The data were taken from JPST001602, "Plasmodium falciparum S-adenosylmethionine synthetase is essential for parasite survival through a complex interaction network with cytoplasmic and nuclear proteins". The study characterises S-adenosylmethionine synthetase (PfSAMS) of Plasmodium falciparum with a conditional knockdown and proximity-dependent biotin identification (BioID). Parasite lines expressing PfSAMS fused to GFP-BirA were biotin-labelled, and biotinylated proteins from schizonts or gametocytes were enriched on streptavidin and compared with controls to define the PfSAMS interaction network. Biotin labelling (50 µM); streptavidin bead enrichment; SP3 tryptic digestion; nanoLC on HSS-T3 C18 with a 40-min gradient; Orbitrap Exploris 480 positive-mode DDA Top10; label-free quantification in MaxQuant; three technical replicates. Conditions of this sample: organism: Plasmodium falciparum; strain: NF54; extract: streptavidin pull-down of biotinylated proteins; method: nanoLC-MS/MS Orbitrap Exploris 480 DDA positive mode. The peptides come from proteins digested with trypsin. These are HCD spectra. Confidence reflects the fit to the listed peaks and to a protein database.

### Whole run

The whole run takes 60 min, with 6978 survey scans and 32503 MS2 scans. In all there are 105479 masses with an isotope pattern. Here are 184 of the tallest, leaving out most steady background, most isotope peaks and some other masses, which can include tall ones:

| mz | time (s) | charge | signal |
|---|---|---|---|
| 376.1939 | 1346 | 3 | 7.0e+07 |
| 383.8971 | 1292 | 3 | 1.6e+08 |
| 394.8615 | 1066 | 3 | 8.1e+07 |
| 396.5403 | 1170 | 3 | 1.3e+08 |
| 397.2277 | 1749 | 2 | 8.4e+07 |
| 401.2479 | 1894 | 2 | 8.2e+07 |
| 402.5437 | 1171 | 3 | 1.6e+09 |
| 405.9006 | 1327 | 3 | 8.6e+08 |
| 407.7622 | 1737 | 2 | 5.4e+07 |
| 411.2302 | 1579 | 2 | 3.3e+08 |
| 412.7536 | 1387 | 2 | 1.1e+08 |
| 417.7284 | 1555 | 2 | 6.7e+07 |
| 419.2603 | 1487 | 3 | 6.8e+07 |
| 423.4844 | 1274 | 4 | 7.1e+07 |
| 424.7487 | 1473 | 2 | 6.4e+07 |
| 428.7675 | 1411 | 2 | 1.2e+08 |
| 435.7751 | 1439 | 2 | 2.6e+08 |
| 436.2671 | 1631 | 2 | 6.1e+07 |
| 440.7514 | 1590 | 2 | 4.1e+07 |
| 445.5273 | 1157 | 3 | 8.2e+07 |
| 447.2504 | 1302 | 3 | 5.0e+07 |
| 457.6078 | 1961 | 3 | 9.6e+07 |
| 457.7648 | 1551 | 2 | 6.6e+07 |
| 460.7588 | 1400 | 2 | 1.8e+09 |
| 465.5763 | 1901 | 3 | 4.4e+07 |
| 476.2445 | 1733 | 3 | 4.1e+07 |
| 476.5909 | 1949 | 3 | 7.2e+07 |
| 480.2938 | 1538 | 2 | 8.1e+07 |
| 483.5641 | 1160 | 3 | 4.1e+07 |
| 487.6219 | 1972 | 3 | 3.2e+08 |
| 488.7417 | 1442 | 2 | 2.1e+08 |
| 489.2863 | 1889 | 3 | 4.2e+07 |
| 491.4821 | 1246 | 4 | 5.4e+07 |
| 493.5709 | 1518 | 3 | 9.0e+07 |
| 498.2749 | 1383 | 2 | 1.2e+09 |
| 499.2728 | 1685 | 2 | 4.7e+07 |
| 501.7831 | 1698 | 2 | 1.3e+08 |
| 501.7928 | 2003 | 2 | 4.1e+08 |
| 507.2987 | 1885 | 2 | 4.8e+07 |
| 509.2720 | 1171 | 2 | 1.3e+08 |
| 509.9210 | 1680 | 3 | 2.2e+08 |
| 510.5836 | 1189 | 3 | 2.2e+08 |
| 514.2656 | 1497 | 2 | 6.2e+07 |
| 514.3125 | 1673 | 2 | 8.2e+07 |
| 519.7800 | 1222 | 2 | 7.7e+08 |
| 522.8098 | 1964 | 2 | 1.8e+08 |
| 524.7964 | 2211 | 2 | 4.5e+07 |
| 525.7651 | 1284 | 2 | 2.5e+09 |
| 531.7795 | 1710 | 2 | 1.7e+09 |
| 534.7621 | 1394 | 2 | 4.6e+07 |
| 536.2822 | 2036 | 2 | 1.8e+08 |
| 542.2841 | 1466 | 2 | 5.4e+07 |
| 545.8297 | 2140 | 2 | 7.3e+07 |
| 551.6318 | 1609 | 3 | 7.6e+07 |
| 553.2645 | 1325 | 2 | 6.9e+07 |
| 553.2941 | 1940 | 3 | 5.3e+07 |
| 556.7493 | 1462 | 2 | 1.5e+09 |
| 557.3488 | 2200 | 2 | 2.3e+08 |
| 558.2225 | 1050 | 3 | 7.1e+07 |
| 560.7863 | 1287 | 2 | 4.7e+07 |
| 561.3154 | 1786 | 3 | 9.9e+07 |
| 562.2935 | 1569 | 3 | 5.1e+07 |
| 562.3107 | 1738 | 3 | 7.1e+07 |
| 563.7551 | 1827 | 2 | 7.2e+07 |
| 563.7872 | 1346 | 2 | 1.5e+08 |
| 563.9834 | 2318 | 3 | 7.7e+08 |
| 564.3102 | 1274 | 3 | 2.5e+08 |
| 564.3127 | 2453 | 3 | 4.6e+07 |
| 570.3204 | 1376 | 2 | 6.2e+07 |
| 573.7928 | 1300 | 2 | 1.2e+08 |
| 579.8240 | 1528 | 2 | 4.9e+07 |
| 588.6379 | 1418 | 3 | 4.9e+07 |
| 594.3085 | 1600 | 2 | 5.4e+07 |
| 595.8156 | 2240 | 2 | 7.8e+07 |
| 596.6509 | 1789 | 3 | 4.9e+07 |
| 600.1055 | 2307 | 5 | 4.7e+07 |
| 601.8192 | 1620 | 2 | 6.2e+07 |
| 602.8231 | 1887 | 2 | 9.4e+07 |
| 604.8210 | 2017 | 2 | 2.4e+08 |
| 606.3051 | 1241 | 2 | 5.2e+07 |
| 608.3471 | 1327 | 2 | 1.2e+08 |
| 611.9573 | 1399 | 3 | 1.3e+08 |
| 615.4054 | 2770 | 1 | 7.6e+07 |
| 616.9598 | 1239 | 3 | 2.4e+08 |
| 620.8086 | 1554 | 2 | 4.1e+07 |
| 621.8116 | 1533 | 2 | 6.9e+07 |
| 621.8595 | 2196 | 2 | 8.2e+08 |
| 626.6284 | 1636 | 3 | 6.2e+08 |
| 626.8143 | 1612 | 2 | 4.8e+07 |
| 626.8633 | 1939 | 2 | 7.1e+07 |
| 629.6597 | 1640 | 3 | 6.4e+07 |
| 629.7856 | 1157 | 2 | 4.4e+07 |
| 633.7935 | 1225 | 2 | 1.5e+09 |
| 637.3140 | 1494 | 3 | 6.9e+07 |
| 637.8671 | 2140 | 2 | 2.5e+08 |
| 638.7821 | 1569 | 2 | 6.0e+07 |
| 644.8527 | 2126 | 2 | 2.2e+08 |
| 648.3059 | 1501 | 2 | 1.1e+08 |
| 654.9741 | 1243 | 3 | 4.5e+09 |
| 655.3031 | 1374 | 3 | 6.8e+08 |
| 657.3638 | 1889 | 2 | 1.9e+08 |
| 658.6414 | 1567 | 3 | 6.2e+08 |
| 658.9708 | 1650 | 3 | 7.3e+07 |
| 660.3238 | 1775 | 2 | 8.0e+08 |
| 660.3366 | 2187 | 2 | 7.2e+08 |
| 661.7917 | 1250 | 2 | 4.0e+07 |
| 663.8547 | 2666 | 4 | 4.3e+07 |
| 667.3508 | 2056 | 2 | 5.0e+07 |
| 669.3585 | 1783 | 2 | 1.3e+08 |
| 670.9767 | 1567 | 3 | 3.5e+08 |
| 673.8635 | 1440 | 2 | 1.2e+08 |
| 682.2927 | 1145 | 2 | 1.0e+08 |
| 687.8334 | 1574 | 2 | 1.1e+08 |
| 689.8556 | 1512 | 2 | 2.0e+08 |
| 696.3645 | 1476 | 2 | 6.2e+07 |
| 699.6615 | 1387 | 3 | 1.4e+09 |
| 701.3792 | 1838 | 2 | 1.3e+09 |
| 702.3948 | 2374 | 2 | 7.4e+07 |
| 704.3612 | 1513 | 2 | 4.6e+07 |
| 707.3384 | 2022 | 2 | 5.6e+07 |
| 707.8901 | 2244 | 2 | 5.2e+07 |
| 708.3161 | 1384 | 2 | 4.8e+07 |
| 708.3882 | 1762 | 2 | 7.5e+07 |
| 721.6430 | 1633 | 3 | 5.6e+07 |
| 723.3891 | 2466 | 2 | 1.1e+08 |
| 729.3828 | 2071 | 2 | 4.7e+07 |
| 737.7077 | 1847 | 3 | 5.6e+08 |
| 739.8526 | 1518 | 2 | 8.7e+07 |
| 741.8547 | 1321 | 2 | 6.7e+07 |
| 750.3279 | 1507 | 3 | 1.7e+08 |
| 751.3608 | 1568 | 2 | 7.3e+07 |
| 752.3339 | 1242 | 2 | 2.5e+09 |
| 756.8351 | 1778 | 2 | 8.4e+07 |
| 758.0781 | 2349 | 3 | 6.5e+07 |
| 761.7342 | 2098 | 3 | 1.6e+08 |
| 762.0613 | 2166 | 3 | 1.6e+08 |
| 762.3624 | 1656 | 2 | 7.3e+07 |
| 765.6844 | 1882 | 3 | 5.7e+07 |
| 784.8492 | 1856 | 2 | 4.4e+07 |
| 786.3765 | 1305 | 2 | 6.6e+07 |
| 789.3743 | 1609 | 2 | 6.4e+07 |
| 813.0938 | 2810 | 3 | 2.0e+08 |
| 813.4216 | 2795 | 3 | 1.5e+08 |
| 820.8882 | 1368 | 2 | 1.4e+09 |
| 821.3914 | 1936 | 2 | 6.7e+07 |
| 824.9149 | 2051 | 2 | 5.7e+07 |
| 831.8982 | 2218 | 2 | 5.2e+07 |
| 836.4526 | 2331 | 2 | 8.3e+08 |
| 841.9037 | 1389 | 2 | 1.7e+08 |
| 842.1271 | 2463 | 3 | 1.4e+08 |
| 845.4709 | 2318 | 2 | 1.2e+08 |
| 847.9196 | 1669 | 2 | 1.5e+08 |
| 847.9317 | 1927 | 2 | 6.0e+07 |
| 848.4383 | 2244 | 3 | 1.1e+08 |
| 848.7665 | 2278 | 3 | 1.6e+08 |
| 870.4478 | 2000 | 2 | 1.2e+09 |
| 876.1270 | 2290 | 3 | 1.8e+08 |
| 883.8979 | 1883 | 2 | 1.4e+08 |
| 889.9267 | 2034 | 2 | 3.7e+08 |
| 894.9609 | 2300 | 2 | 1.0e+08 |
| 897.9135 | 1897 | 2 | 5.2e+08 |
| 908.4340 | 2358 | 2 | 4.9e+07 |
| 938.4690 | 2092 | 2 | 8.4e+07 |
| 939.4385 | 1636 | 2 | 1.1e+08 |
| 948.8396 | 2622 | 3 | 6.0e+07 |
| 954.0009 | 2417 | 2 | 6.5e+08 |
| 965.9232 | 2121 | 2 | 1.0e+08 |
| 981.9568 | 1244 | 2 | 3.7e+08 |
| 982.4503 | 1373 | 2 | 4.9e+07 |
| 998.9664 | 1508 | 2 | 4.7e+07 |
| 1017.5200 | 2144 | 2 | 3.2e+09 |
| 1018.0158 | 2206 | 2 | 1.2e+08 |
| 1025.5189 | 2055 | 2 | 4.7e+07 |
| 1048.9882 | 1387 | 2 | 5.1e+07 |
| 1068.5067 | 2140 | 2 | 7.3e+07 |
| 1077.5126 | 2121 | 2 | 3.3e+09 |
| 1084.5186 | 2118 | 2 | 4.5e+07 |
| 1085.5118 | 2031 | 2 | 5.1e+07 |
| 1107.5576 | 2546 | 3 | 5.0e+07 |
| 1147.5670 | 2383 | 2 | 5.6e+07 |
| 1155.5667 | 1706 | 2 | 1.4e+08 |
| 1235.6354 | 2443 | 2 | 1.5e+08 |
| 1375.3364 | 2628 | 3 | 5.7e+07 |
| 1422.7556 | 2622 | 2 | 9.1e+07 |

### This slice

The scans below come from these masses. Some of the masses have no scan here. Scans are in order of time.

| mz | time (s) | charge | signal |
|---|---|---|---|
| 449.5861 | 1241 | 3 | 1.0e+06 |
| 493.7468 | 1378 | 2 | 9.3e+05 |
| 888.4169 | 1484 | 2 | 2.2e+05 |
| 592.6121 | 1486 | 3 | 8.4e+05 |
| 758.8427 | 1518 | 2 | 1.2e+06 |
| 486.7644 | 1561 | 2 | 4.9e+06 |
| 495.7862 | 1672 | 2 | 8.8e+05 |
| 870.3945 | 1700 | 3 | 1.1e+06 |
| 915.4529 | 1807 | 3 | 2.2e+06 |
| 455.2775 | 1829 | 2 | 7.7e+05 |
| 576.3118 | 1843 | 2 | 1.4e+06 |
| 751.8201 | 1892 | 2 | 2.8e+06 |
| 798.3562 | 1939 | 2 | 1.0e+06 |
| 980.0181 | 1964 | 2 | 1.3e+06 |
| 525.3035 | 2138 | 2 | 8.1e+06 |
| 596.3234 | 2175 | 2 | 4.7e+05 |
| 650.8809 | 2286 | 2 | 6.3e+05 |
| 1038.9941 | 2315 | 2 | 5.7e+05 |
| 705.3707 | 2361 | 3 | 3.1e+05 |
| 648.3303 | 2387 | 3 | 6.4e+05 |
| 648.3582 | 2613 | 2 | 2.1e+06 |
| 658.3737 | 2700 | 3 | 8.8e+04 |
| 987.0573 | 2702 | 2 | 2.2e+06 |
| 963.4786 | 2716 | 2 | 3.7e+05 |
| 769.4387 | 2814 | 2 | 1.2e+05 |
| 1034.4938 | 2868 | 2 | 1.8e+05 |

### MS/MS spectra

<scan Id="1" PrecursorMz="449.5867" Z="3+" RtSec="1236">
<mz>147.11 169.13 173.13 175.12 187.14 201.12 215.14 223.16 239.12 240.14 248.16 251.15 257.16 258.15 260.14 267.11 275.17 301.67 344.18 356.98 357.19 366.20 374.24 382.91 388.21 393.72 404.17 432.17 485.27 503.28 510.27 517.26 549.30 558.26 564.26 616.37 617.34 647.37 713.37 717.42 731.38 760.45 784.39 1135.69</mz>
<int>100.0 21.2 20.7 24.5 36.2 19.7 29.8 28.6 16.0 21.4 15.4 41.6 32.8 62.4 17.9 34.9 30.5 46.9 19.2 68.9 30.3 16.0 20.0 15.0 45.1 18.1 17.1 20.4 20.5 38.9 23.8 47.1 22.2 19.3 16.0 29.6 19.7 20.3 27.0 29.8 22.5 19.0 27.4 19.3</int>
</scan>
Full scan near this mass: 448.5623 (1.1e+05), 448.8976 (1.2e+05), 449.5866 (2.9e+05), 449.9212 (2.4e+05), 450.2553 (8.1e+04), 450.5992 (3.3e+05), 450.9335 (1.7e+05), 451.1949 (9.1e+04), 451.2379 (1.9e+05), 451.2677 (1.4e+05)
Interpreted peaks: 147.11 (y1) | 187.14 (int LT-CO) | 215.14 (int LT) | 223.16 (a2) | 239.12 (int HE-CO) | 251.15 (b2) | 257.16 (y2-H2O) | 258.15 (y2-NH3) | 267.11 (int HE) | 275.17 (y2) | 344.18 (int ELT) | 357.19 (b6-H2O++) | 366.20 (b6++) | 374.24 (y3) | 388.21 (b3) | 404.17 (int HHE) | 485.27 (y4-H2O) | 503.28 (y4) | 517.26 (b4) | 616.37 (y5) | 617.34 (y10++) | 713.37 (b6-H2O) | 717.42 (y6) | 731.38 (b6)
Putative IDs: {"LHHELTLEVQK": "99%"}

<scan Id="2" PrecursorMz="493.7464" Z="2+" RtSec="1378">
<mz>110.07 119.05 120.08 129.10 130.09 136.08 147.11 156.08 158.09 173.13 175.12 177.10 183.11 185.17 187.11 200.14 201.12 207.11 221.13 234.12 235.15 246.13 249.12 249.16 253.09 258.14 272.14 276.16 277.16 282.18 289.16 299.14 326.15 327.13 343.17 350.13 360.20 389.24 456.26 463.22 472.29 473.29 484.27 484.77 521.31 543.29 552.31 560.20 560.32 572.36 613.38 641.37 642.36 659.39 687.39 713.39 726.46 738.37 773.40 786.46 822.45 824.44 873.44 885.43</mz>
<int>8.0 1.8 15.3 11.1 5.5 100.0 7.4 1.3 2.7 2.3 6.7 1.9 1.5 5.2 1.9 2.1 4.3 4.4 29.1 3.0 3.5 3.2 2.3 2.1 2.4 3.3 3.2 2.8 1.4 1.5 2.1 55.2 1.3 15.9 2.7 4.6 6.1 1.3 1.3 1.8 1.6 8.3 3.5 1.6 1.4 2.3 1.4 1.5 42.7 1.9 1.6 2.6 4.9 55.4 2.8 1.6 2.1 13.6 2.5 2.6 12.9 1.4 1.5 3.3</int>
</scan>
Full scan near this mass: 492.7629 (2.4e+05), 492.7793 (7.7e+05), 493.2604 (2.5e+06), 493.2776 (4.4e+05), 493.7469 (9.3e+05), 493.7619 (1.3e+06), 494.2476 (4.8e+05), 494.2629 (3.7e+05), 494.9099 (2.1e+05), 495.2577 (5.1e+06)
Interpreted peaks: 120.08 (F immonium) | 129.10 (y1-H2O) | 130.09 (y1-NH3) | 136.08 (Y immonium) | 147.11 (y1) | 221.13 (a2) | 249.12 (b2) | 258.14 (y2-H2O) | 276.16 (y2) | 350.13 (int GEY) | 389.24 (y3) | 552.31 (y4) | 738.37 (y6) | 885.43 (y7)
Putative IDs: {"TFGEYIEK": "99%"}

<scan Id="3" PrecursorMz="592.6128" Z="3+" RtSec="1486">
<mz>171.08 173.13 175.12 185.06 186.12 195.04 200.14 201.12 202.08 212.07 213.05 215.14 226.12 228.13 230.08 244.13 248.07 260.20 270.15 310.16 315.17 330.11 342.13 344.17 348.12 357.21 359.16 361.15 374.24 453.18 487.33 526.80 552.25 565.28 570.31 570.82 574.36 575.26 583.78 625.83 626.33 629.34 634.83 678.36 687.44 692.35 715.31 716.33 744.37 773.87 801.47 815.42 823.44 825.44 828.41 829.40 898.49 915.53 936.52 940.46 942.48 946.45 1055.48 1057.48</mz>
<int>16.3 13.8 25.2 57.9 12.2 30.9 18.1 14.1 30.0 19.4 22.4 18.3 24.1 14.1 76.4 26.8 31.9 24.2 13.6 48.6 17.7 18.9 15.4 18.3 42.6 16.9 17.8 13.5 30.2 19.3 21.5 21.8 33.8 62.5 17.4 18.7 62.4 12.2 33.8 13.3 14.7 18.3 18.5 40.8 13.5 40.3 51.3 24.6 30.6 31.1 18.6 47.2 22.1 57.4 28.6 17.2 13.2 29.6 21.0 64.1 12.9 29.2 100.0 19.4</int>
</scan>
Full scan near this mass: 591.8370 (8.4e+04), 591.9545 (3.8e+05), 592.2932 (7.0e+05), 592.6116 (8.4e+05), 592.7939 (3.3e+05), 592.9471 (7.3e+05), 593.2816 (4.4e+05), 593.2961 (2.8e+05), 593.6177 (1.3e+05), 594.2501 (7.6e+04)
Interpreted peaks: 202.08 (a2) | 212.07 (b2-H2O) | 213.05 (b2-NH3) | 230.08 (b2) | 260.20 (y2) | 315.17 (int NIS) | 357.21 (y3-NH3) | 374.24 (y3) | 453.18 (int SHNN) | 487.33 (y4) | 526.80 (y9++) | 570.31 (y10++) | 570.82 (y10++ iso1) | 574.36 (y5) | 625.83 (y11-H2O++) | 626.33 (y11-NH3++) | 634.83 (y11++) | 687.44 (y6) | 692.35 (y12++) | 773.87 (y13++) | 801.47 (y7) | 898.49 (y8-NH3) | 915.53 (y8)
Putative IDs: {"DNYDESHNNISLNLK": "99%"}

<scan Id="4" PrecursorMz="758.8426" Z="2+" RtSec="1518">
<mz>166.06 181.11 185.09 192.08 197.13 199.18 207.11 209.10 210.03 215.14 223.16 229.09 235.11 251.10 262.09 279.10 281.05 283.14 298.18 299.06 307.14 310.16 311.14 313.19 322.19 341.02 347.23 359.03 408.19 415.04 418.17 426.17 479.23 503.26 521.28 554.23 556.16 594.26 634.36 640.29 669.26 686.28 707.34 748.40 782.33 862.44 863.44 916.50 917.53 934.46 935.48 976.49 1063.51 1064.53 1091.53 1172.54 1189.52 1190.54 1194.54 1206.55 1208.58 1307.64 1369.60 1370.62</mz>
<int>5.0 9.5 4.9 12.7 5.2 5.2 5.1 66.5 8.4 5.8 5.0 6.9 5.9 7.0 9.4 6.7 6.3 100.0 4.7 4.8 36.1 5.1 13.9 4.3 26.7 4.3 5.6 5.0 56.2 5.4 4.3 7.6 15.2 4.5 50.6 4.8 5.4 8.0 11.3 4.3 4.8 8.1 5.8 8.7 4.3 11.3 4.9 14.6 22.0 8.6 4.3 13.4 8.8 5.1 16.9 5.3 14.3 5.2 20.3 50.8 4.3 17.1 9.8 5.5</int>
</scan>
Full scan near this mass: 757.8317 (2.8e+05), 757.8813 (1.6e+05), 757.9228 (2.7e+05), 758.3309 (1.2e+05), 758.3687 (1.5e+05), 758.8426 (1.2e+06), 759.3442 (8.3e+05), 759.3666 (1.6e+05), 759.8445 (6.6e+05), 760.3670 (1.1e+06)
Interpreted peaks: 197.13 (int LT-H2O) | 215.14 (int LT) | 229.09 (int NN) | 251.10 (int YD-CO) | 262.09 (int TC(+57.02)) | 279.10 (int YD) | 283.14 (a2) | 307.14 (y2) | 311.14 (b2) | 408.19 (y3) | 426.17 (b3) | 503.26 (y4-H2O) | 521.28 (y4) | 634.36 (y5) | 748.40 (y6) | 862.44 (y7) | 976.49 (y8) | 1091.53 (y9) | 1189.52 (y10-NH3) | 1206.55 (y10) | 1369.60 (y11)
Putative IDs: {"FYDDNNNILTC(+57.02)K": "99%"}

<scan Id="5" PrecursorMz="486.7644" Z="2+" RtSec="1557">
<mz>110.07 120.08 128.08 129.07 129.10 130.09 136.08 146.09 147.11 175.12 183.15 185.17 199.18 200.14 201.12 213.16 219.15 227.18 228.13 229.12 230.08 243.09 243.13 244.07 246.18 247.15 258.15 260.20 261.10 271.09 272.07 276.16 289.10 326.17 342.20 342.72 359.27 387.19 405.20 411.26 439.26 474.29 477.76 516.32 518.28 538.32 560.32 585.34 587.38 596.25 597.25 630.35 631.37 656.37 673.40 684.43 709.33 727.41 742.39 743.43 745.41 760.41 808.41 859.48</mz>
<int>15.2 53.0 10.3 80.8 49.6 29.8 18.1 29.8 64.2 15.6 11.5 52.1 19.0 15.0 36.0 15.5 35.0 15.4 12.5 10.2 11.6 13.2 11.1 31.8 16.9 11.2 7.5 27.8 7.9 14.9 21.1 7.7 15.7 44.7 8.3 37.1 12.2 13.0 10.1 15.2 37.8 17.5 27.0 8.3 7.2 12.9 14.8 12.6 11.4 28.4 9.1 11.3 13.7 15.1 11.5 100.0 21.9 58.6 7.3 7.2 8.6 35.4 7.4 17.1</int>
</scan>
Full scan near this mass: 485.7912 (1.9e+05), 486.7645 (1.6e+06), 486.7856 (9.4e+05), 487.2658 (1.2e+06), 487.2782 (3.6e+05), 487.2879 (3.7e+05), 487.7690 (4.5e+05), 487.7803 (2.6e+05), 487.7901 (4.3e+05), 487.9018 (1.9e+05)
Interpreted peaks: 129.10 (y1-H2O) | 130.09 (y1-NH3) | 147.11 (y1) | 246.18 (y2) | 261.10 (a2) | 271.09 (b2-H2O) | 272.07 (b2-NH3) | 289.10 (b2) | 326.17 (int PLD) | 342.20 (int LDI) | 342.72 (y6++) | 359.27 (y3) | 439.26 (int PLDI) | 474.29 (y4) | 477.76 (p-H2O++) | 538.32 (int PLDIV) | 587.38 (y5) | 596.25 (b5-H2O) | 684.43 (y6) | 709.33 (b6-H2O) | 808.41 (b7-H2O)
Putative IDs: {"QC(+57.02)PLDIVK": "99%"}

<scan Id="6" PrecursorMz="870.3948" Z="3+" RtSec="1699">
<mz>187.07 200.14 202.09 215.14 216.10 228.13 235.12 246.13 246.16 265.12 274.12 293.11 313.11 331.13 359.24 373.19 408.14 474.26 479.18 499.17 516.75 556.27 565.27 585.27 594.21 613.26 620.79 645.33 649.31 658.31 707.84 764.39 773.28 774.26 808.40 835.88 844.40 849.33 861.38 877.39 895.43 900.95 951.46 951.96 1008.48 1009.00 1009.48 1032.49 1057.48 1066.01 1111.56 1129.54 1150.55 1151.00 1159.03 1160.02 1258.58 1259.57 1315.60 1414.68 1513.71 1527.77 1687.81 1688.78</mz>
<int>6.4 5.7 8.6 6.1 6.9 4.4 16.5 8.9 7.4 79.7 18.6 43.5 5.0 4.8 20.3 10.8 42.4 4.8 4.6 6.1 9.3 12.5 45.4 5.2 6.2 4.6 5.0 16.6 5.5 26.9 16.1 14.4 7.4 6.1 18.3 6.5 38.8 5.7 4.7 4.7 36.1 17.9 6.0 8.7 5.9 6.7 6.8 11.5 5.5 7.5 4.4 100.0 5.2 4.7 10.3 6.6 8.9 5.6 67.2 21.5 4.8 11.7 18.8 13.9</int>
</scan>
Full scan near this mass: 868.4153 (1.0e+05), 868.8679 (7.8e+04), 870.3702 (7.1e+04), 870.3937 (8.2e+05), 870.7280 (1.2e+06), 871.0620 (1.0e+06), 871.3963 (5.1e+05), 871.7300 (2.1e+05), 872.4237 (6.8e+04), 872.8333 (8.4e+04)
Interpreted peaks: 187.07 (int DA) | 215.14 (int TI) | 216.10 (int NT) | 235.12 (int PH) | 246.13 (int IC(+57.02)-CO) | 246.16 (y2) | 265.12 (a2) | 274.12 (int IC(+57.02)) | 293.11 (b2) | 313.11 (int DNT-H2O) | 331.13 (int DNT) | 359.24 (y3) | 373.19 (int C(+57.02)LV) | 408.14 (b3) | 474.26 (y4) | 479.18 (b4) | 516.75 (y9++) | 556.27 (y10-H2O++) | 565.27 (y10++) | 594.21 (b5) | 620.79 (y11-H2O++) | 645.33 (y6) | 649.31 (y12-H2O++) | 658.31 (y12++) | 707.84 (y13++) | 764.39 (y14++) | 808.40 (y7) | 835.88 (y15-NH3++) | 844.40 (y15++) | 895.43 (y8) | 900.95 (y16++) | 951.46 (y17++) | 951.96 (y17++ iso1) | 1008.48 (y18++) | 1032.49 (y9) | 1057.48 (y19-NH3++) | 1066.01 (y19++) | 1129.54 (y10) | 1159.03 (y21++) | 1258.58 (y11) | 1315.60 (y12) | 1414.68 (y13) | 1527.77 (y14) | 1687.81 (y15)
Putative IDs: {"YEDADNTIC(+57.02)LVGEPHSYGNDIAR": "99%"}

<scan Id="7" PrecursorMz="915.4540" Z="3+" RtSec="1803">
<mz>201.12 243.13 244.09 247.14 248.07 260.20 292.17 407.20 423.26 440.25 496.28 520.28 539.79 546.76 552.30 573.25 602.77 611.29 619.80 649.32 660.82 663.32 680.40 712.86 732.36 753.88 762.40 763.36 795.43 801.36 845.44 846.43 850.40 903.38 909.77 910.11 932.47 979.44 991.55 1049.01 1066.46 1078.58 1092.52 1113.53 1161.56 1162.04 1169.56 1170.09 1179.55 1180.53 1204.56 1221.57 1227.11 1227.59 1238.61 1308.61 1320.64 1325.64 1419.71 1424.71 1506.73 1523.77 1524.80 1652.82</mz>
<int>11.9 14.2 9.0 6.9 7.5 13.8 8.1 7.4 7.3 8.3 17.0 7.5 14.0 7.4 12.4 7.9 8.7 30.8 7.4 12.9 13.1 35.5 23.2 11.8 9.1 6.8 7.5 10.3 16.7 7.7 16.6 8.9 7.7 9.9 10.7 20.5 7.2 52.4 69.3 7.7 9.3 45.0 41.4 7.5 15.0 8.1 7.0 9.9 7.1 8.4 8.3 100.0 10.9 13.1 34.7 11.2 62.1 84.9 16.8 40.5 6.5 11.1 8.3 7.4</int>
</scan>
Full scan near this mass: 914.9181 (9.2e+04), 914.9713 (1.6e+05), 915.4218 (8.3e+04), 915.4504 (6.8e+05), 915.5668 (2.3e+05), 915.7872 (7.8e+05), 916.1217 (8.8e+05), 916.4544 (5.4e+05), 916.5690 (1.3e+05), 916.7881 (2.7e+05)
Interpreted peaks: 243.13 (int LE) | 244.09 (int EN) | 248.07 (int SC(+57.02)) | 260.20 (y2) | 292.17 (b2) | 407.20 (b3) | 423.26 (y3) | 440.25 (int PVDK) | 496.28 (y8++) | 520.28 (b4) | 539.79 (y9++) | 546.76 (b9++) | 552.30 (y4) | 602.77 (b10-NH3++) | 611.29 (b10++) | 619.80 (y10++) | 649.32 (b5) | 660.82 (b11++) | 663.32 (y11++) | 680.40 (y5) | 712.86 (y12++) | 732.36 (int PVDKEY) | 753.88 (b13++) | 762.40 (y13++) | 763.36 (b6) | 795.43 (y6) | 850.40 (b7) | 909.77 (p-NH3+++) | 910.11 (p-NH3+++ iso1) | 979.44 (b8) | 991.55 (y8) | 1078.58 (y9) | 1092.52 (b9) | 1161.56 (b20++) | 1169.56 (y20++) | 1221.57 (b10) | 1227.11 (y21++) | 1238.61 (y10) | 1308.61 (y22++) | 1320.64 (b11) | 1325.64 (y11) | 1419.71 (b12) | 1424.71 (y12) | 1506.73 (b13) | 1523.77 (y13) | 1652.82 (y14)
Putative IDs: {"KYDLENSELEVVSC(+57.02)SPVDKEYIK": "99%"}

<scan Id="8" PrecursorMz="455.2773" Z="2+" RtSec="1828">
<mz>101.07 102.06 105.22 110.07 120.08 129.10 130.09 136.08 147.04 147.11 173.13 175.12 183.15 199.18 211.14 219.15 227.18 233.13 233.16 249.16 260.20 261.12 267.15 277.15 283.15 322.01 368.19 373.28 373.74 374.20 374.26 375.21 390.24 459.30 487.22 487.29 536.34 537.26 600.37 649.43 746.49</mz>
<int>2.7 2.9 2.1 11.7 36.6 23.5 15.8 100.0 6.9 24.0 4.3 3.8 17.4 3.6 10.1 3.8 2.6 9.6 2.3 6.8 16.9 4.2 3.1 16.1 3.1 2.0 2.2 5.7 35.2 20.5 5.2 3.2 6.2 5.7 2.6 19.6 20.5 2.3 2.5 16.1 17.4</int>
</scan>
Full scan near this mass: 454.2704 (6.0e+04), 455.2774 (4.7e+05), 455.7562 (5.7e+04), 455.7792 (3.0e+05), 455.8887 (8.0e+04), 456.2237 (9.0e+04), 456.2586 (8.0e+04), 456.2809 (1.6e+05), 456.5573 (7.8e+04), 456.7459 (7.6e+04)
Interpreted peaks: 129.10 (y1-H2O) | 130.09 (y1-NH3) | 136.08 (Y immonium) | 147.11 (y1) | 183.15 (int PI-CO) | 199.18 (int II-CO) | 211.14 (int PI) | 227.18 (int II) | 233.13 (a2) | 249.16 (int IY-CO) | 260.20 (y2) | 261.12 (b2) | 277.15 (int IY) | 373.28 (y3) | 373.74 (y6++) | 390.24 (int IYI) | 487.29 (int PIYI) | 536.34 (y4) | 537.26 (b4) | 649.43 (y5) | 746.49 (y6)
Putative IDs: {"YPIYIIK": "98%"}

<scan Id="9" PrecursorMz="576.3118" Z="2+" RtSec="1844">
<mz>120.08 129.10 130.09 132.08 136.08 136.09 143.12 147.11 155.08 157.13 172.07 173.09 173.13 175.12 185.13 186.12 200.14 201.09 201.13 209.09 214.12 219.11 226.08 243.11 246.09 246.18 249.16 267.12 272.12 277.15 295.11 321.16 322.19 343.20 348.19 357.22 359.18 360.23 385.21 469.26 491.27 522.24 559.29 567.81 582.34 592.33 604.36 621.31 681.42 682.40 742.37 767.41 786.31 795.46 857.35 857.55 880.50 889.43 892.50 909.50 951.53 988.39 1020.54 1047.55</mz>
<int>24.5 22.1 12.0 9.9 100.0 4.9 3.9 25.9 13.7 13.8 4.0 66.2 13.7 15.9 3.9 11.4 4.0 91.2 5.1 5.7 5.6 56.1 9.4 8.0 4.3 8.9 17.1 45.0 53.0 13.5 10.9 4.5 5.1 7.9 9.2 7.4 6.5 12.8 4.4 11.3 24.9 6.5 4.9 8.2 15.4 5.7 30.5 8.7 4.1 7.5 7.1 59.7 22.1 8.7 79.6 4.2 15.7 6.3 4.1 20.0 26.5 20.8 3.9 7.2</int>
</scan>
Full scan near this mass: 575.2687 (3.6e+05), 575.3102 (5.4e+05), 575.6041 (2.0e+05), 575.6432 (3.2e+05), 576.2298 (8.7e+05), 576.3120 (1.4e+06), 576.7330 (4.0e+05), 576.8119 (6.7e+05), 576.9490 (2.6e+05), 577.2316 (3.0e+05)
Interpreted peaks: 129.10 (y1-H2O) | 130.09 (y1-NH3) | 136.08 (Y immonium) | 147.11 (y1) | 157.13 (int AL-CO) | 173.09 (a2) | 185.13 (int AL) | 186.12 (int NV-CO) | 201.09 (b2) | 214.12 (int NV) | 246.09 (int MN) | 246.18 (y2) | 249.16 (int LY-CO) | 272.12 (b3) | 277.15 (int LY) | 343.20 (y3-NH3) | 348.19 (int ALY) | 357.22 (a4) | 359.18 (int LMN) | 360.23 (y3) | 385.21 (b4) | 491.27 (y4) | 522.24 (int YLMN) | 567.81 (p-NH3++) | 604.36 (y5) | 767.41 (y6) | 880.50 (y7) | 889.43 (b8-NH3) | 951.53 (y8)
Putative IDs: {"AEALYLMNVK": "99%"}

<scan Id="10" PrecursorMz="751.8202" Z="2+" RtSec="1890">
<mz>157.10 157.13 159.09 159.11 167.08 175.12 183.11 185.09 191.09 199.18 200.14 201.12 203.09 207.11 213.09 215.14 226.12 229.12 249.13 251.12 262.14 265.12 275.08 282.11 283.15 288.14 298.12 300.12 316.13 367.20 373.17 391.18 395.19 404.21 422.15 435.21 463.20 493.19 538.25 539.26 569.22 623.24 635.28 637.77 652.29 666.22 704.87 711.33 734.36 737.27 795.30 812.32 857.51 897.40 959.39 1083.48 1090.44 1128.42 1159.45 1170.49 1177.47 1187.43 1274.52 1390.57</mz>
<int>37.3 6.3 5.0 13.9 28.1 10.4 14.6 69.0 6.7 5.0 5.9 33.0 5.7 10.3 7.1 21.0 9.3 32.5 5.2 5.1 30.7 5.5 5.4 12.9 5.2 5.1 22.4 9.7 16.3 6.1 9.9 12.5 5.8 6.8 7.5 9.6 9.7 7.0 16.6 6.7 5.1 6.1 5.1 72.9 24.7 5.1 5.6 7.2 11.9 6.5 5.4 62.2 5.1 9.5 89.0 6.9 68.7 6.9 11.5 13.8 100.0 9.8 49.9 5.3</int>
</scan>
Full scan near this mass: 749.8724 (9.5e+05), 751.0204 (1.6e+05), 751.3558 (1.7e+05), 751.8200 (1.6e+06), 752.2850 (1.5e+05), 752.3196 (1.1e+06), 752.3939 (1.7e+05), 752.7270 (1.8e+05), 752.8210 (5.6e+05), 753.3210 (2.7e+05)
Interpreted peaks: 157.10 (int PS-CO) | 167.08 (int PS-H2O) | 185.09 (int PS) | 201.12 (a2) | 213.09 (int DP) | 229.12 (b2) | 262.14 (y2) | 275.08 (int C(+57.02)N) | 282.11 (int DPS-H2O) | 300.12 (int DPS) | 373.17 (y3-H2O) | 391.18 (y3) | 395.19 (b4-H2O) | 422.15 (int FC(+57.02)N) | 463.20 (int PSMF) | 538.25 (y4) | 569.22 (int FC(+57.02)NF) | 623.24 (int PSMFC(+57.02)) | 637.77 (y10++) | 652.29 (y5) | 737.27 (int PSMFC(+57.02)N) | 795.30 (y6-NH3) | 812.32 (y6) | 959.39 (y7) | 1090.44 (y8) | 1159.45 (y9-H2O) | 1177.47 (y9) | 1274.52 (y10)
Putative IDs: {"IDPSMFC(+57.02)NFEDK": "99%"}

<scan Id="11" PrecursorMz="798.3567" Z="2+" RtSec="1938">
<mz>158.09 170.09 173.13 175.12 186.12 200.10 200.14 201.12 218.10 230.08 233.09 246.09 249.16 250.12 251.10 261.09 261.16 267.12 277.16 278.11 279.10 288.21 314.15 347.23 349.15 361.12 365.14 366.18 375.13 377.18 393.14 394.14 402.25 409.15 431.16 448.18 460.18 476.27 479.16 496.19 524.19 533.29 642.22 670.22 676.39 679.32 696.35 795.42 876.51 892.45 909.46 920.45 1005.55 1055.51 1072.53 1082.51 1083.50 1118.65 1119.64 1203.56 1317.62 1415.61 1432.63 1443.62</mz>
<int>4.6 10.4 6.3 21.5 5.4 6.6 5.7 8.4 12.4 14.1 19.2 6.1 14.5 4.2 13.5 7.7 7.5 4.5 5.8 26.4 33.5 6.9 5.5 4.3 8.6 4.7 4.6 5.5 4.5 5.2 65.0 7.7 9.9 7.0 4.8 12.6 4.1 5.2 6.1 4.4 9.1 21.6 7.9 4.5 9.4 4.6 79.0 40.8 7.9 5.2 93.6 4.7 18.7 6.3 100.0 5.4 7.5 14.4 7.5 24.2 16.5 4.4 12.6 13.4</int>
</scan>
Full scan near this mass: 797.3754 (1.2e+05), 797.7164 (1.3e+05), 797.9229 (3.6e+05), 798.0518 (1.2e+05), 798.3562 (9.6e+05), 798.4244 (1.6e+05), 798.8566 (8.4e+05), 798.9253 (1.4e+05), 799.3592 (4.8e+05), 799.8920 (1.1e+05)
Interpreted peaks: 158.09 (y1-NH3) | 175.12 (y1) | 218.10 (int NM-CO) | 230.08 (int DN) | 246.09 (int NM) | 250.12 (int YN-CO) | 251.10 (a2) | 261.09 (b2-H2O) | 278.11 (int YN) | 279.10 (b2) | 288.21 (y2) | 361.12 (int DNM) | 365.14 (a3) | 375.13 (b3-H2O) | 377.18 (int YNV) | 393.14 (b3) | 402.25 (y3) | 409.15 (int NMY) | 496.19 (a4) | 524.19 (b4) | 533.29 (y4) | 670.22 (b5-NH3) | 679.32 (y5-NH3) | 696.35 (y5) | 795.42 (y6) | 892.45 (y7-NH3) | 909.46 (y7) | 1055.51 (y8-NH3) | 1072.53 (y8) | 1203.56 (y9) | 1317.62 (y10) | 1415.61 (y11-NH3) | 1432.63 (y11)
Putative IDs: {"YDNMYNVYMNLR": "99%"}

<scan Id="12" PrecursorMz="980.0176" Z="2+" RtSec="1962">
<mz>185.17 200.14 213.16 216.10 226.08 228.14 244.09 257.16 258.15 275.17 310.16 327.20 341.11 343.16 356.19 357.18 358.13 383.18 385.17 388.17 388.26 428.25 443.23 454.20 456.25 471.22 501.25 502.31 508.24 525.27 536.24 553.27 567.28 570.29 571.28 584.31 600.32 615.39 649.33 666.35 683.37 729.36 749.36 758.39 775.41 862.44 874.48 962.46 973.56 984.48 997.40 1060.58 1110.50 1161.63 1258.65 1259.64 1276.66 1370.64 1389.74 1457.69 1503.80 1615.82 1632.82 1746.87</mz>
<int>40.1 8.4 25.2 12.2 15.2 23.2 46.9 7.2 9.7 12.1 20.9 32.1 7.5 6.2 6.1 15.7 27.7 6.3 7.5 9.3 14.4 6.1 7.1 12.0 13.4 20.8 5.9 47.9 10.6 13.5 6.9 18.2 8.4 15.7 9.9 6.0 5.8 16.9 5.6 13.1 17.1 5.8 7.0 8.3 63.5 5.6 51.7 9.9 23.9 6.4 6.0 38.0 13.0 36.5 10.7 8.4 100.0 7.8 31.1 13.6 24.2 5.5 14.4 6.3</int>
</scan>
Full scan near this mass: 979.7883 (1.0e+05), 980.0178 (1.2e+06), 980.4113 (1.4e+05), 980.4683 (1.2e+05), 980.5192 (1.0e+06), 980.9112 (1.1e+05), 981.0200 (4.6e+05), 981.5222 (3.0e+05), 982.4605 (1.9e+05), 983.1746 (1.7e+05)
Interpreted peaks: 185.17 (a2) | 200.14 (int LN-CO) | 213.16 (b2) | 216.10 (int NE-CO) | 226.08 (int NE-H2O) | 228.14 (int LN) | 244.09 (int NE) | 257.16 (y2-H2O) | 258.15 (y2-NH3) | 275.17 (y2) | 327.20 (b3) | 343.16 (int NID) | 356.19 (int NLQ) | 357.18 (int LNE) | 358.13 (int NEN) | 388.17 (int C(+57.02)IN) | 388.26 (y3) | 428.25 (a4) | 456.25 (b4) | 471.22 (int LNEN) | 501.25 (int C(+57.02)INL) | 502.31 (y4) | 553.27 (b5-NH3) | 570.29 (b5) | 615.39 (y5) | 666.35 (b6-NH3) | 683.37 (b6) | 758.39 (y6-NH3) | 775.41 (y6) | 874.48 (y7) | 973.56 (y8) | 1060.58 (y9) | 1161.63 (y10) | 1258.65 (y11-H2O) | 1259.64 (y11-NH3) | 1276.66 (y11) | 1389.74 (y12) | 1503.80 (y13) | 1615.82 (y14-NH3) | 1632.82 (y14) | 1746.87 (y15)
Putative IDs: {"VLNENIDTSVVC(+57.02)INLQK": "99%"}

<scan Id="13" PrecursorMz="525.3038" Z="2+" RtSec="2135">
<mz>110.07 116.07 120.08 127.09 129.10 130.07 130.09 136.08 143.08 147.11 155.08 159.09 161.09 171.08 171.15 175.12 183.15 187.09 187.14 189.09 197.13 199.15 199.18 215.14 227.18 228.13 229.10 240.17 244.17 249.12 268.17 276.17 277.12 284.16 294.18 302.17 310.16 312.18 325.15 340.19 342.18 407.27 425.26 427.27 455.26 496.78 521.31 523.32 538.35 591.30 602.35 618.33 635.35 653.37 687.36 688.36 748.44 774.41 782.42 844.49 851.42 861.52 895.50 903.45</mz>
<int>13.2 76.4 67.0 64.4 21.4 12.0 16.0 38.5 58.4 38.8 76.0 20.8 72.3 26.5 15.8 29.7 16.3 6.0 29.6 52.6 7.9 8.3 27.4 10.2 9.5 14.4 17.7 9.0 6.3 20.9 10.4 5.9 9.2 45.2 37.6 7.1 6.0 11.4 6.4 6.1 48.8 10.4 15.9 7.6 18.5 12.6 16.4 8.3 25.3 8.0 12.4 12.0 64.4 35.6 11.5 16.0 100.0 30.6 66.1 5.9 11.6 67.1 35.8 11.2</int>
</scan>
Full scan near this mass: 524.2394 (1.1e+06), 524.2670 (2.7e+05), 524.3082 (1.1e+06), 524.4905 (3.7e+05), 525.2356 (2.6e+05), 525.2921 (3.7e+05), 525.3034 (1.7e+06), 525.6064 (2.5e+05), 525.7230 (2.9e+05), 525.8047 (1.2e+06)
Interpreted peaks: 120.08 (F immonium) | 129.10 (y1-H2O) | 130.09 (y1-NH3) | 147.11 (y1) | 161.09 (a2) | 171.08 (b2-H2O) | 189.09 (b2) | 276.17 (y2-H2O) | 284.16 (b3-H2O) | 294.18 (y2) | 302.17 (b3) | 342.18 (int LNN) | 407.27 (y3) | 455.26 (int LLNN) | 521.31 (y4) | 618.33 (y5-NH3) | 635.35 (y5) | 748.44 (y6) | 844.49 (y7-NH3) | 861.52 (y7)
Putative IDs: {"STLLNNLFK": "99%"}

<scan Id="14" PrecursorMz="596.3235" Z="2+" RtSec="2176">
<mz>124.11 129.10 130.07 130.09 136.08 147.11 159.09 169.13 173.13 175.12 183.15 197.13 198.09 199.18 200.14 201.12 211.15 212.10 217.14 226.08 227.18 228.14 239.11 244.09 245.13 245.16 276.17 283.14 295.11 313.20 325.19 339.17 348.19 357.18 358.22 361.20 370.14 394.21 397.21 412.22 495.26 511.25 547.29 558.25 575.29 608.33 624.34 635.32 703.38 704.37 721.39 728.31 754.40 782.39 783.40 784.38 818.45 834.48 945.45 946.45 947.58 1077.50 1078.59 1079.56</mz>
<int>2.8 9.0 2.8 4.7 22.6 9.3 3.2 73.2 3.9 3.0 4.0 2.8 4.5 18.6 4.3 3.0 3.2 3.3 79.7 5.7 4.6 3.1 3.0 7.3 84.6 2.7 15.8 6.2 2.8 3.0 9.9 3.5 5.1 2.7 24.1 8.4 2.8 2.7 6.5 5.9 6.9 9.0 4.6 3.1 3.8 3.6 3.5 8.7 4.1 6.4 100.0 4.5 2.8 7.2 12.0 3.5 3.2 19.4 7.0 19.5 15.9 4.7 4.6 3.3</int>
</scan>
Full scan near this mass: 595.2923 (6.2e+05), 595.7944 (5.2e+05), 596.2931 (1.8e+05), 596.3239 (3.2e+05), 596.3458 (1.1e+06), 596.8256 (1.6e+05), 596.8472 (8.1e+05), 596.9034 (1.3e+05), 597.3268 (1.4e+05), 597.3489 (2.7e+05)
Interpreted peaks: 129.10 (y1-H2O) | 130.09 (y1-NH3) | 147.11 (y1) | 226.08 (b2-H2O) | 244.09 (b2) | 339.17 (b3-H2O) | 348.19 (y3) | 357.18 (b3) | 495.26 (y4) | 704.37 (y6-H2O) | 818.45 (y7-NH3)
Putative IDs: {"ENLLNIFNSK": "90%"}
Probable co-eluting peptide: LMLIPLNSYK (2+, m/z 596.35): 245.13 (b2) | 358.22 (b3) | 397.21 (y3) | 511.25 (y4) | 624.34 (y5) | 721.39 (y6) | 834.48 (y7)

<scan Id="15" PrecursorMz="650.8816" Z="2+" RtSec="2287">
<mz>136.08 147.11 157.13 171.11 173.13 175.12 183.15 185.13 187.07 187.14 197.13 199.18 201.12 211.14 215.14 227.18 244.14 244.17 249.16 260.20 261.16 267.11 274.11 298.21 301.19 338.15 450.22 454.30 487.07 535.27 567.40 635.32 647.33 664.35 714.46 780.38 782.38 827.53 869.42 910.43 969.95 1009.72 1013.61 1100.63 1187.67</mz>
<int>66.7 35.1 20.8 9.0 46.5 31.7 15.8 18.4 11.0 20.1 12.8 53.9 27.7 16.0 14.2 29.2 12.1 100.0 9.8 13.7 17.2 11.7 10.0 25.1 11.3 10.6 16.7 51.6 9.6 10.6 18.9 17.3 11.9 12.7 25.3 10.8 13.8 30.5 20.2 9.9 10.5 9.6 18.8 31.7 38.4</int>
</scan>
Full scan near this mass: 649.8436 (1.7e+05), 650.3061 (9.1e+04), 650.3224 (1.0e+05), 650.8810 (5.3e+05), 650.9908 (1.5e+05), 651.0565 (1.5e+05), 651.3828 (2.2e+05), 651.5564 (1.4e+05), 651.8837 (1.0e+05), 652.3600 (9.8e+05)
Interpreted peaks: 147.11 (y1) | 173.13 (a2) | 183.15 (int LP-CO) | 187.07 (int GE) | 201.12 (b2) | 211.14 (int LP) | 244.17 (y2) | 261.16 (int LF) | 274.11 (int SGE) | 454.30 (y4) | 567.40 (y5) | 714.46 (y6) | 827.53 (y7) | 1013.61 (y9) | 1100.63 (y10) | 1187.67 (y11)
Putative IDs: {"ISSGELFLPIPK": "99%"}

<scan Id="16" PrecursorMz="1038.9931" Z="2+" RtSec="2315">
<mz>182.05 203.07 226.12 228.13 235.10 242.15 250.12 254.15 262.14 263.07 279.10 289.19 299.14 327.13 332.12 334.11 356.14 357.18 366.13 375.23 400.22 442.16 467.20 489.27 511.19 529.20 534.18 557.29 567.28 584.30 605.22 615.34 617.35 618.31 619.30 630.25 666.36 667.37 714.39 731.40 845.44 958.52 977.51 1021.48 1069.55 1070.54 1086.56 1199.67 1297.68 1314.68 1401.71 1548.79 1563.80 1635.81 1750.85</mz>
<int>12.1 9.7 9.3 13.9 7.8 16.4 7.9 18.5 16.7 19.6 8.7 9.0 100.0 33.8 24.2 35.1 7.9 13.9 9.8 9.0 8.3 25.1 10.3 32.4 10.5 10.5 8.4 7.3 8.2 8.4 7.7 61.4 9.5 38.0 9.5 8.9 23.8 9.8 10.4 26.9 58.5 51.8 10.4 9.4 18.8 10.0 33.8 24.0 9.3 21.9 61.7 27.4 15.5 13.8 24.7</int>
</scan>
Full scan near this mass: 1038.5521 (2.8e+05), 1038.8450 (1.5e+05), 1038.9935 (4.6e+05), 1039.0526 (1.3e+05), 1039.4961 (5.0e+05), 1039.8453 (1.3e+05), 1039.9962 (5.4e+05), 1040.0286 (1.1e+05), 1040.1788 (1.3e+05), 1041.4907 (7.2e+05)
Interpreted peaks: 203.07 (int DS) | 228.13 (int IN) | 242.15 (int LQ) | 262.14 (y2) | 279.10 (int YD) | 299.14 (a2) | 327.13 (b2) | 357.18 (int DLQ) | 366.13 (int YDS) | 375.23 (y3) | 442.16 (b3) | 489.27 (y4) | 511.19 (b4-H2O) | 529.20 (b4) | 618.31 (y5) | 731.40 (y6) | 845.44 (y7) | 958.52 (y8) | 1069.55 (y9-NH3) | 1199.67 (y10) | 1314.68 (y11) | 1548.79 (y13) | 1750.85 (y15)
Putative IDs: {"YYDSFSDLQINIENLDK": "99%"}

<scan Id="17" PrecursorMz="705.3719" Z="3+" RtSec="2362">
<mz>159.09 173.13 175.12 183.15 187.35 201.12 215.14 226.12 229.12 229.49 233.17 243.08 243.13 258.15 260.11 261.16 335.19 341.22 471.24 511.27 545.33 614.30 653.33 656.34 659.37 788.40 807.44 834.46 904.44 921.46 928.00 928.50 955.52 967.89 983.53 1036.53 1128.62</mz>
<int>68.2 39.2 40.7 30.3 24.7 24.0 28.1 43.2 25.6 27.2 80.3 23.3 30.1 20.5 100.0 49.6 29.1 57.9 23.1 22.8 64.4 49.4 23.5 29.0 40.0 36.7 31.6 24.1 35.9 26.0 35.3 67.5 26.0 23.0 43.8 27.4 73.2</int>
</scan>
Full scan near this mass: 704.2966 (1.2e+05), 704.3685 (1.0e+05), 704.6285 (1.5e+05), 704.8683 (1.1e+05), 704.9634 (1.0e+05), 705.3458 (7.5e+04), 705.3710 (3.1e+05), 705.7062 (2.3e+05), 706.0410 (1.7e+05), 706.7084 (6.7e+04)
Interpreted peaks: 159.09 (y3-H2O++) | 243.08 (b2-NH3) | 260.11 (b2) | 335.19 (y3) | 341.22 (int ILN) | 545.33 (y5) | 659.37 (y6) | 788.40 (y7) | 928.00 (y16++) | 928.50 (y16++ iso1) | 983.53 (y17-NH3++) | 1128.62 (y10)
Putative IDs: {"MQLEFSHILNLENPITSK": "90%"}

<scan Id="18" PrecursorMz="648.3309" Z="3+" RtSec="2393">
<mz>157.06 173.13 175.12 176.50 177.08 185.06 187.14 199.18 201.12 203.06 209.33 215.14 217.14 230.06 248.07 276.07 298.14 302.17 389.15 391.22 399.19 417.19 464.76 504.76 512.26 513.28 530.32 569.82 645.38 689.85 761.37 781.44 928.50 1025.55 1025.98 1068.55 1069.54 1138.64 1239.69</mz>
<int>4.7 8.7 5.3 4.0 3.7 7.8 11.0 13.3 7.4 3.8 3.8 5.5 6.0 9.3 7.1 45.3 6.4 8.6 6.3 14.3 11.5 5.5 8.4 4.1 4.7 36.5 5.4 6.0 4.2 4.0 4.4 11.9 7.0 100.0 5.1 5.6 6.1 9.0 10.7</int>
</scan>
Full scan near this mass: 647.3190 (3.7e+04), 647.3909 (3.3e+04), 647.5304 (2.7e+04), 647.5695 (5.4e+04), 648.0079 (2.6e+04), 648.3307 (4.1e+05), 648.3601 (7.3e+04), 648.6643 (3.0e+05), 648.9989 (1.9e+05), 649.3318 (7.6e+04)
Interpreted peaks: 173.13 (int SL-CO) | 175.12 (y1) | 187.14 (int LT-CO) | 201.12 (int SL) | 215.14 (int LT) | 248.07 (a2) | 276.07 (b2) | 302.17 (int SLT) | 389.15 (b3) | 391.22 (y6++) | 464.76 (y7++) | 504.76 (y8-NH3++) | 512.26 (int FHNL) | 513.28 (y8++) | 569.82 (y9++) | 781.44 (y6) | 928.50 (y7) | 1025.55 (y8) | 1138.64 (y9) | 1239.69 (y10)
Putative IDs: {"C(+57.02)DLDSLTIPFHNLIER": "99%"}

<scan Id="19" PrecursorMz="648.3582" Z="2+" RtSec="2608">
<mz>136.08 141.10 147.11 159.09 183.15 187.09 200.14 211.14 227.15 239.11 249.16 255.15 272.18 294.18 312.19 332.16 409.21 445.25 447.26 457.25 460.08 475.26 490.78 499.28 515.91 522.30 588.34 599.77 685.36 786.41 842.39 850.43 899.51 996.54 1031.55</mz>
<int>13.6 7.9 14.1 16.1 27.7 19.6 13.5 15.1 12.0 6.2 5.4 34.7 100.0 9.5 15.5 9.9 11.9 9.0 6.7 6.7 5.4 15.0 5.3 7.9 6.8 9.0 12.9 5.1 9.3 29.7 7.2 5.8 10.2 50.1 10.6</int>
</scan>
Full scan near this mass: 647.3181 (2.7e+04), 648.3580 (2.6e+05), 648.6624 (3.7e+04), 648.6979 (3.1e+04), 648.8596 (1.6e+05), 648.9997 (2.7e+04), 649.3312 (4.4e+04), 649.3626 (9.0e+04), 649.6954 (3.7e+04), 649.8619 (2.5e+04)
Interpreted peaks: 136.08 (Y immonium) | 147.11 (y1) | 159.09 (W immonium) | 183.15 (int IP-CO) | 211.14 (int IP) | 272.18 (a2) | 294.18 (int PLT-H2O) | 312.19 (int PLT) | 409.21 (y3) | 475.26 (int PLTY) | 522.30 (y4) | 588.34 (int PLTYI) | 685.36 (y5) | 786.41 (y6) | 996.54 (y8)
Putative IDs: {"WIPLTYIFDK": "99%"}

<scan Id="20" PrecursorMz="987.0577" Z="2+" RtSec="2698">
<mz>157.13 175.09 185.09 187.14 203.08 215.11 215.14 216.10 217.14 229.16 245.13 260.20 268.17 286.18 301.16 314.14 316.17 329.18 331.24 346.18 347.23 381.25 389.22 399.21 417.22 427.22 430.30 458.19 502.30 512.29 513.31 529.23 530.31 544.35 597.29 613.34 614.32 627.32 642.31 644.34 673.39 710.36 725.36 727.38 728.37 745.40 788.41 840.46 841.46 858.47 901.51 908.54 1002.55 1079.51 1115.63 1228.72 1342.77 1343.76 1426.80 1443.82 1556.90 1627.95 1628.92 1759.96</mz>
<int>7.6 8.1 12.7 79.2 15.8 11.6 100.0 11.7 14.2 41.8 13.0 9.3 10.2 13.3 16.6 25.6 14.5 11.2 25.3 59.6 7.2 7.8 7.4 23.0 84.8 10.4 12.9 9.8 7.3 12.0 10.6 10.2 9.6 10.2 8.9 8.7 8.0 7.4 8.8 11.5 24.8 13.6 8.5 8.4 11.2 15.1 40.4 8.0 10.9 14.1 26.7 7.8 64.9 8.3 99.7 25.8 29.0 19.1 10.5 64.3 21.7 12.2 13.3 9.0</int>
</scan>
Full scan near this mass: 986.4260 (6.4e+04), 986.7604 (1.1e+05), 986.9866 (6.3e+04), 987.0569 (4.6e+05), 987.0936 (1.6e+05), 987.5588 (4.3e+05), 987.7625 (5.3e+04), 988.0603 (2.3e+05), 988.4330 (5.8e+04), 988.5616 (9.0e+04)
Interpreted peaks: 175.09 (int MA-CO) | 187.14 (a2) | 203.08 (int MA) | 215.14 (b2) | 216.10 (int TN) | 217.14 (int LM-CO) | 245.13 (int LM) | 260.20 (y2) | 268.17 (int AIT-H2O) | 286.18 (int AIT) | 316.17 (int LMA) | 329.18 (int ITN) | 331.24 (y3) | 346.18 (b3) | 389.22 (a4) | 399.21 (b4-H2O) | 417.22 (b4) | 430.30 (y4) | 458.19 (int DENV) | 502.30 (a5) | 512.29 (b5-H2O) | 530.31 (b5) | 544.35 (y5) | 613.34 (b6-H2O) | 673.39 (y6) | 727.38 (b7-H2O) | 728.37 (b7-NH3) | 745.40 (b7) | 788.41 (y7) | 840.46 (b8-H2O) | 841.46 (b8-NH3) | 858.47 (b8) | 901.51 (y8) | 1002.55 (y9) | 1115.63 (y10) | 1228.72 (y11) | 1342.77 (y12) | 1426.80 (y13-NH3) | 1443.82 (y13) | 1556.90 (y14) | 1627.95 (y15)
Putative IDs: {"TLMAITNILTIDENVAIK": "99%"}

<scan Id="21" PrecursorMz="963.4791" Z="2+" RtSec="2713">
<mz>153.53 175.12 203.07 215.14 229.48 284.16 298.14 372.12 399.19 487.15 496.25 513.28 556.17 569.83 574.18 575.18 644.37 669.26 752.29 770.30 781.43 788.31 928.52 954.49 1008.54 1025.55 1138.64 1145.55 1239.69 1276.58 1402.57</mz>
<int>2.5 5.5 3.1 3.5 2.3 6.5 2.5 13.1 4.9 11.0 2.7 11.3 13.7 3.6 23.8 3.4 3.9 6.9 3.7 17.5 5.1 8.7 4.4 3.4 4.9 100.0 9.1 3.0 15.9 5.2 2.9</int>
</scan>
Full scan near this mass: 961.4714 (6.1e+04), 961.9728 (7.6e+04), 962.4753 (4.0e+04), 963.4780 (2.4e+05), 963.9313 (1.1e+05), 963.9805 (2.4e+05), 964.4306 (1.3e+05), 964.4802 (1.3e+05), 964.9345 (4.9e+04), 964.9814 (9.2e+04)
Compared with scan 18, this peptide measures about 17.03 Da lighter. The peaks in common include scan 18's y1, y6, y8, y8++, y9, y9++ and y10. Shifted by that mass: that scan's b3 to 372.12.
Interpreted peaks: 175.12 (y1) | 372.12 (b3) | 487.15 (b4) | 513.28 (y8++) | 556.17 (b5-H2O) | 569.83 (y9++) | 574.18 (b5) | 644.37 (y5) | 669.26 (b6-H2O) | 770.30 (b7-H2O) | 781.43 (y6) | 788.31 (b7) | 1008.54 (y8-NH3) | 1025.55 (y8) | 1138.64 (y9) | 1239.69 (y10)
Putative IDs: {"C(+39.99)DLDSLTIPFHNLIER": "70%", "something else": "30%"}

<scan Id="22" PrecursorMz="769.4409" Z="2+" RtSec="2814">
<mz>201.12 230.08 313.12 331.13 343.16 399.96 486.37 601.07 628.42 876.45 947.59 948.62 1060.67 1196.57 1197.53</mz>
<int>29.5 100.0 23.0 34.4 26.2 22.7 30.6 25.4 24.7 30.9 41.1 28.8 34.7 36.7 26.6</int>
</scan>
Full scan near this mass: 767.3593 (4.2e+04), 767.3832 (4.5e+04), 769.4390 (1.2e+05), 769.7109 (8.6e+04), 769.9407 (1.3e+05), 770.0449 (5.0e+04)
Interpreted peaks: 230.08 (b2) | 313.12 (b3-H2O) | 331.13 (b3) | 486.37 (y4) | 947.59 (y8) | 1060.67 (y9)
Putative IDs: {"DNTFLNYAIILIK": "90%"}

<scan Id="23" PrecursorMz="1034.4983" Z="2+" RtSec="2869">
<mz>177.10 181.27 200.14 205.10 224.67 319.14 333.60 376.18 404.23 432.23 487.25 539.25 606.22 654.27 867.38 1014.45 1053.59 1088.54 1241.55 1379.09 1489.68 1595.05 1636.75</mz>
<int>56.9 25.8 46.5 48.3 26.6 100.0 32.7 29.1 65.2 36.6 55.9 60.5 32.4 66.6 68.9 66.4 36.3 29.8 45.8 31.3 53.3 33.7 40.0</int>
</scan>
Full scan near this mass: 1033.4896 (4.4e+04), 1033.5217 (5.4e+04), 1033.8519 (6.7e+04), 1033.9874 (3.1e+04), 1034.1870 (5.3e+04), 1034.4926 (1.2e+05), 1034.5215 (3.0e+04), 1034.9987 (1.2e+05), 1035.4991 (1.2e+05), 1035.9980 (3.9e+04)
Interpreted peaks: 177.10 (a2) | 205.10 (b2) | 319.14 (b3) | 376.18 (y3) | 432.23 (b4) | 539.25 (y4) | 654.27 (y5) | 867.38 (y7) | 1014.45 (y8) | 1489.68 (y12) | 1636.75 (y13)
Putative IDs: {"GFNIFTFNLFNVDYNDK": "99%"}

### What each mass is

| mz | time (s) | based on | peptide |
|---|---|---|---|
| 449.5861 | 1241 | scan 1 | LHHELTLEVQK |
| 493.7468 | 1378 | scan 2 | TFGEYIEK |
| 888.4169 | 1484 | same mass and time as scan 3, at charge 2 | DNYDESHNNISLNLK |
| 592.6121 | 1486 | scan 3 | DNYDESHNNISLNLK |
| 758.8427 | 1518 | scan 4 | FYDDNNNILTC(+57.02)K |
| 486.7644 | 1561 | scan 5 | QC(+57.02)PLDIVK |
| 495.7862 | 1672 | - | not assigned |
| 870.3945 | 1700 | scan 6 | YEDADNTIC(+57.02)LVGEPHSYGNDIAR |
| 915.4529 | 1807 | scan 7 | KYDLENSELEVVSC(+57.02)SPVDKEYIK |
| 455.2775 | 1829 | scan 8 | YPIYIIK |
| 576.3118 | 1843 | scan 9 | AEALYLMNVK |
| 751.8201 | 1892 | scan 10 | IDPSMFC(+57.02)NFEDK |
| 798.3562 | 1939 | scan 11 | YDNMYNVYMNLR |
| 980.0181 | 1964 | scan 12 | VLNENIDTSVVC(+57.02)INLQK |
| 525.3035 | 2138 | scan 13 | STLLNNLFK |
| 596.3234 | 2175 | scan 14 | ENLLNIFNSK |
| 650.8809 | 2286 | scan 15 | ISSGELFLPIPK |
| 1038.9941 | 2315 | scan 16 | YYDSFSDLQINIENLDK |
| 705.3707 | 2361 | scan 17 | MQLEFSHILNLENPITSK |
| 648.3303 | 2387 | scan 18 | C(+57.02)DLDSLTIPFHNLIER |
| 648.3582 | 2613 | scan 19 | WIPLTYIFDK |
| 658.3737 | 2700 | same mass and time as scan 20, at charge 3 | TLMAITNILTIDENVAIK |
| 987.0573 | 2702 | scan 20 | TLMAITNILTIDENVAIK |
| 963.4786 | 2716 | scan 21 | C(+39.99)DLDSLTIPFHNLIER (uncertain) |
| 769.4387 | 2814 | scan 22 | DNTFLNYAIILIK |
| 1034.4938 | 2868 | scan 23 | GFNIFTFNLFNVDYNDK |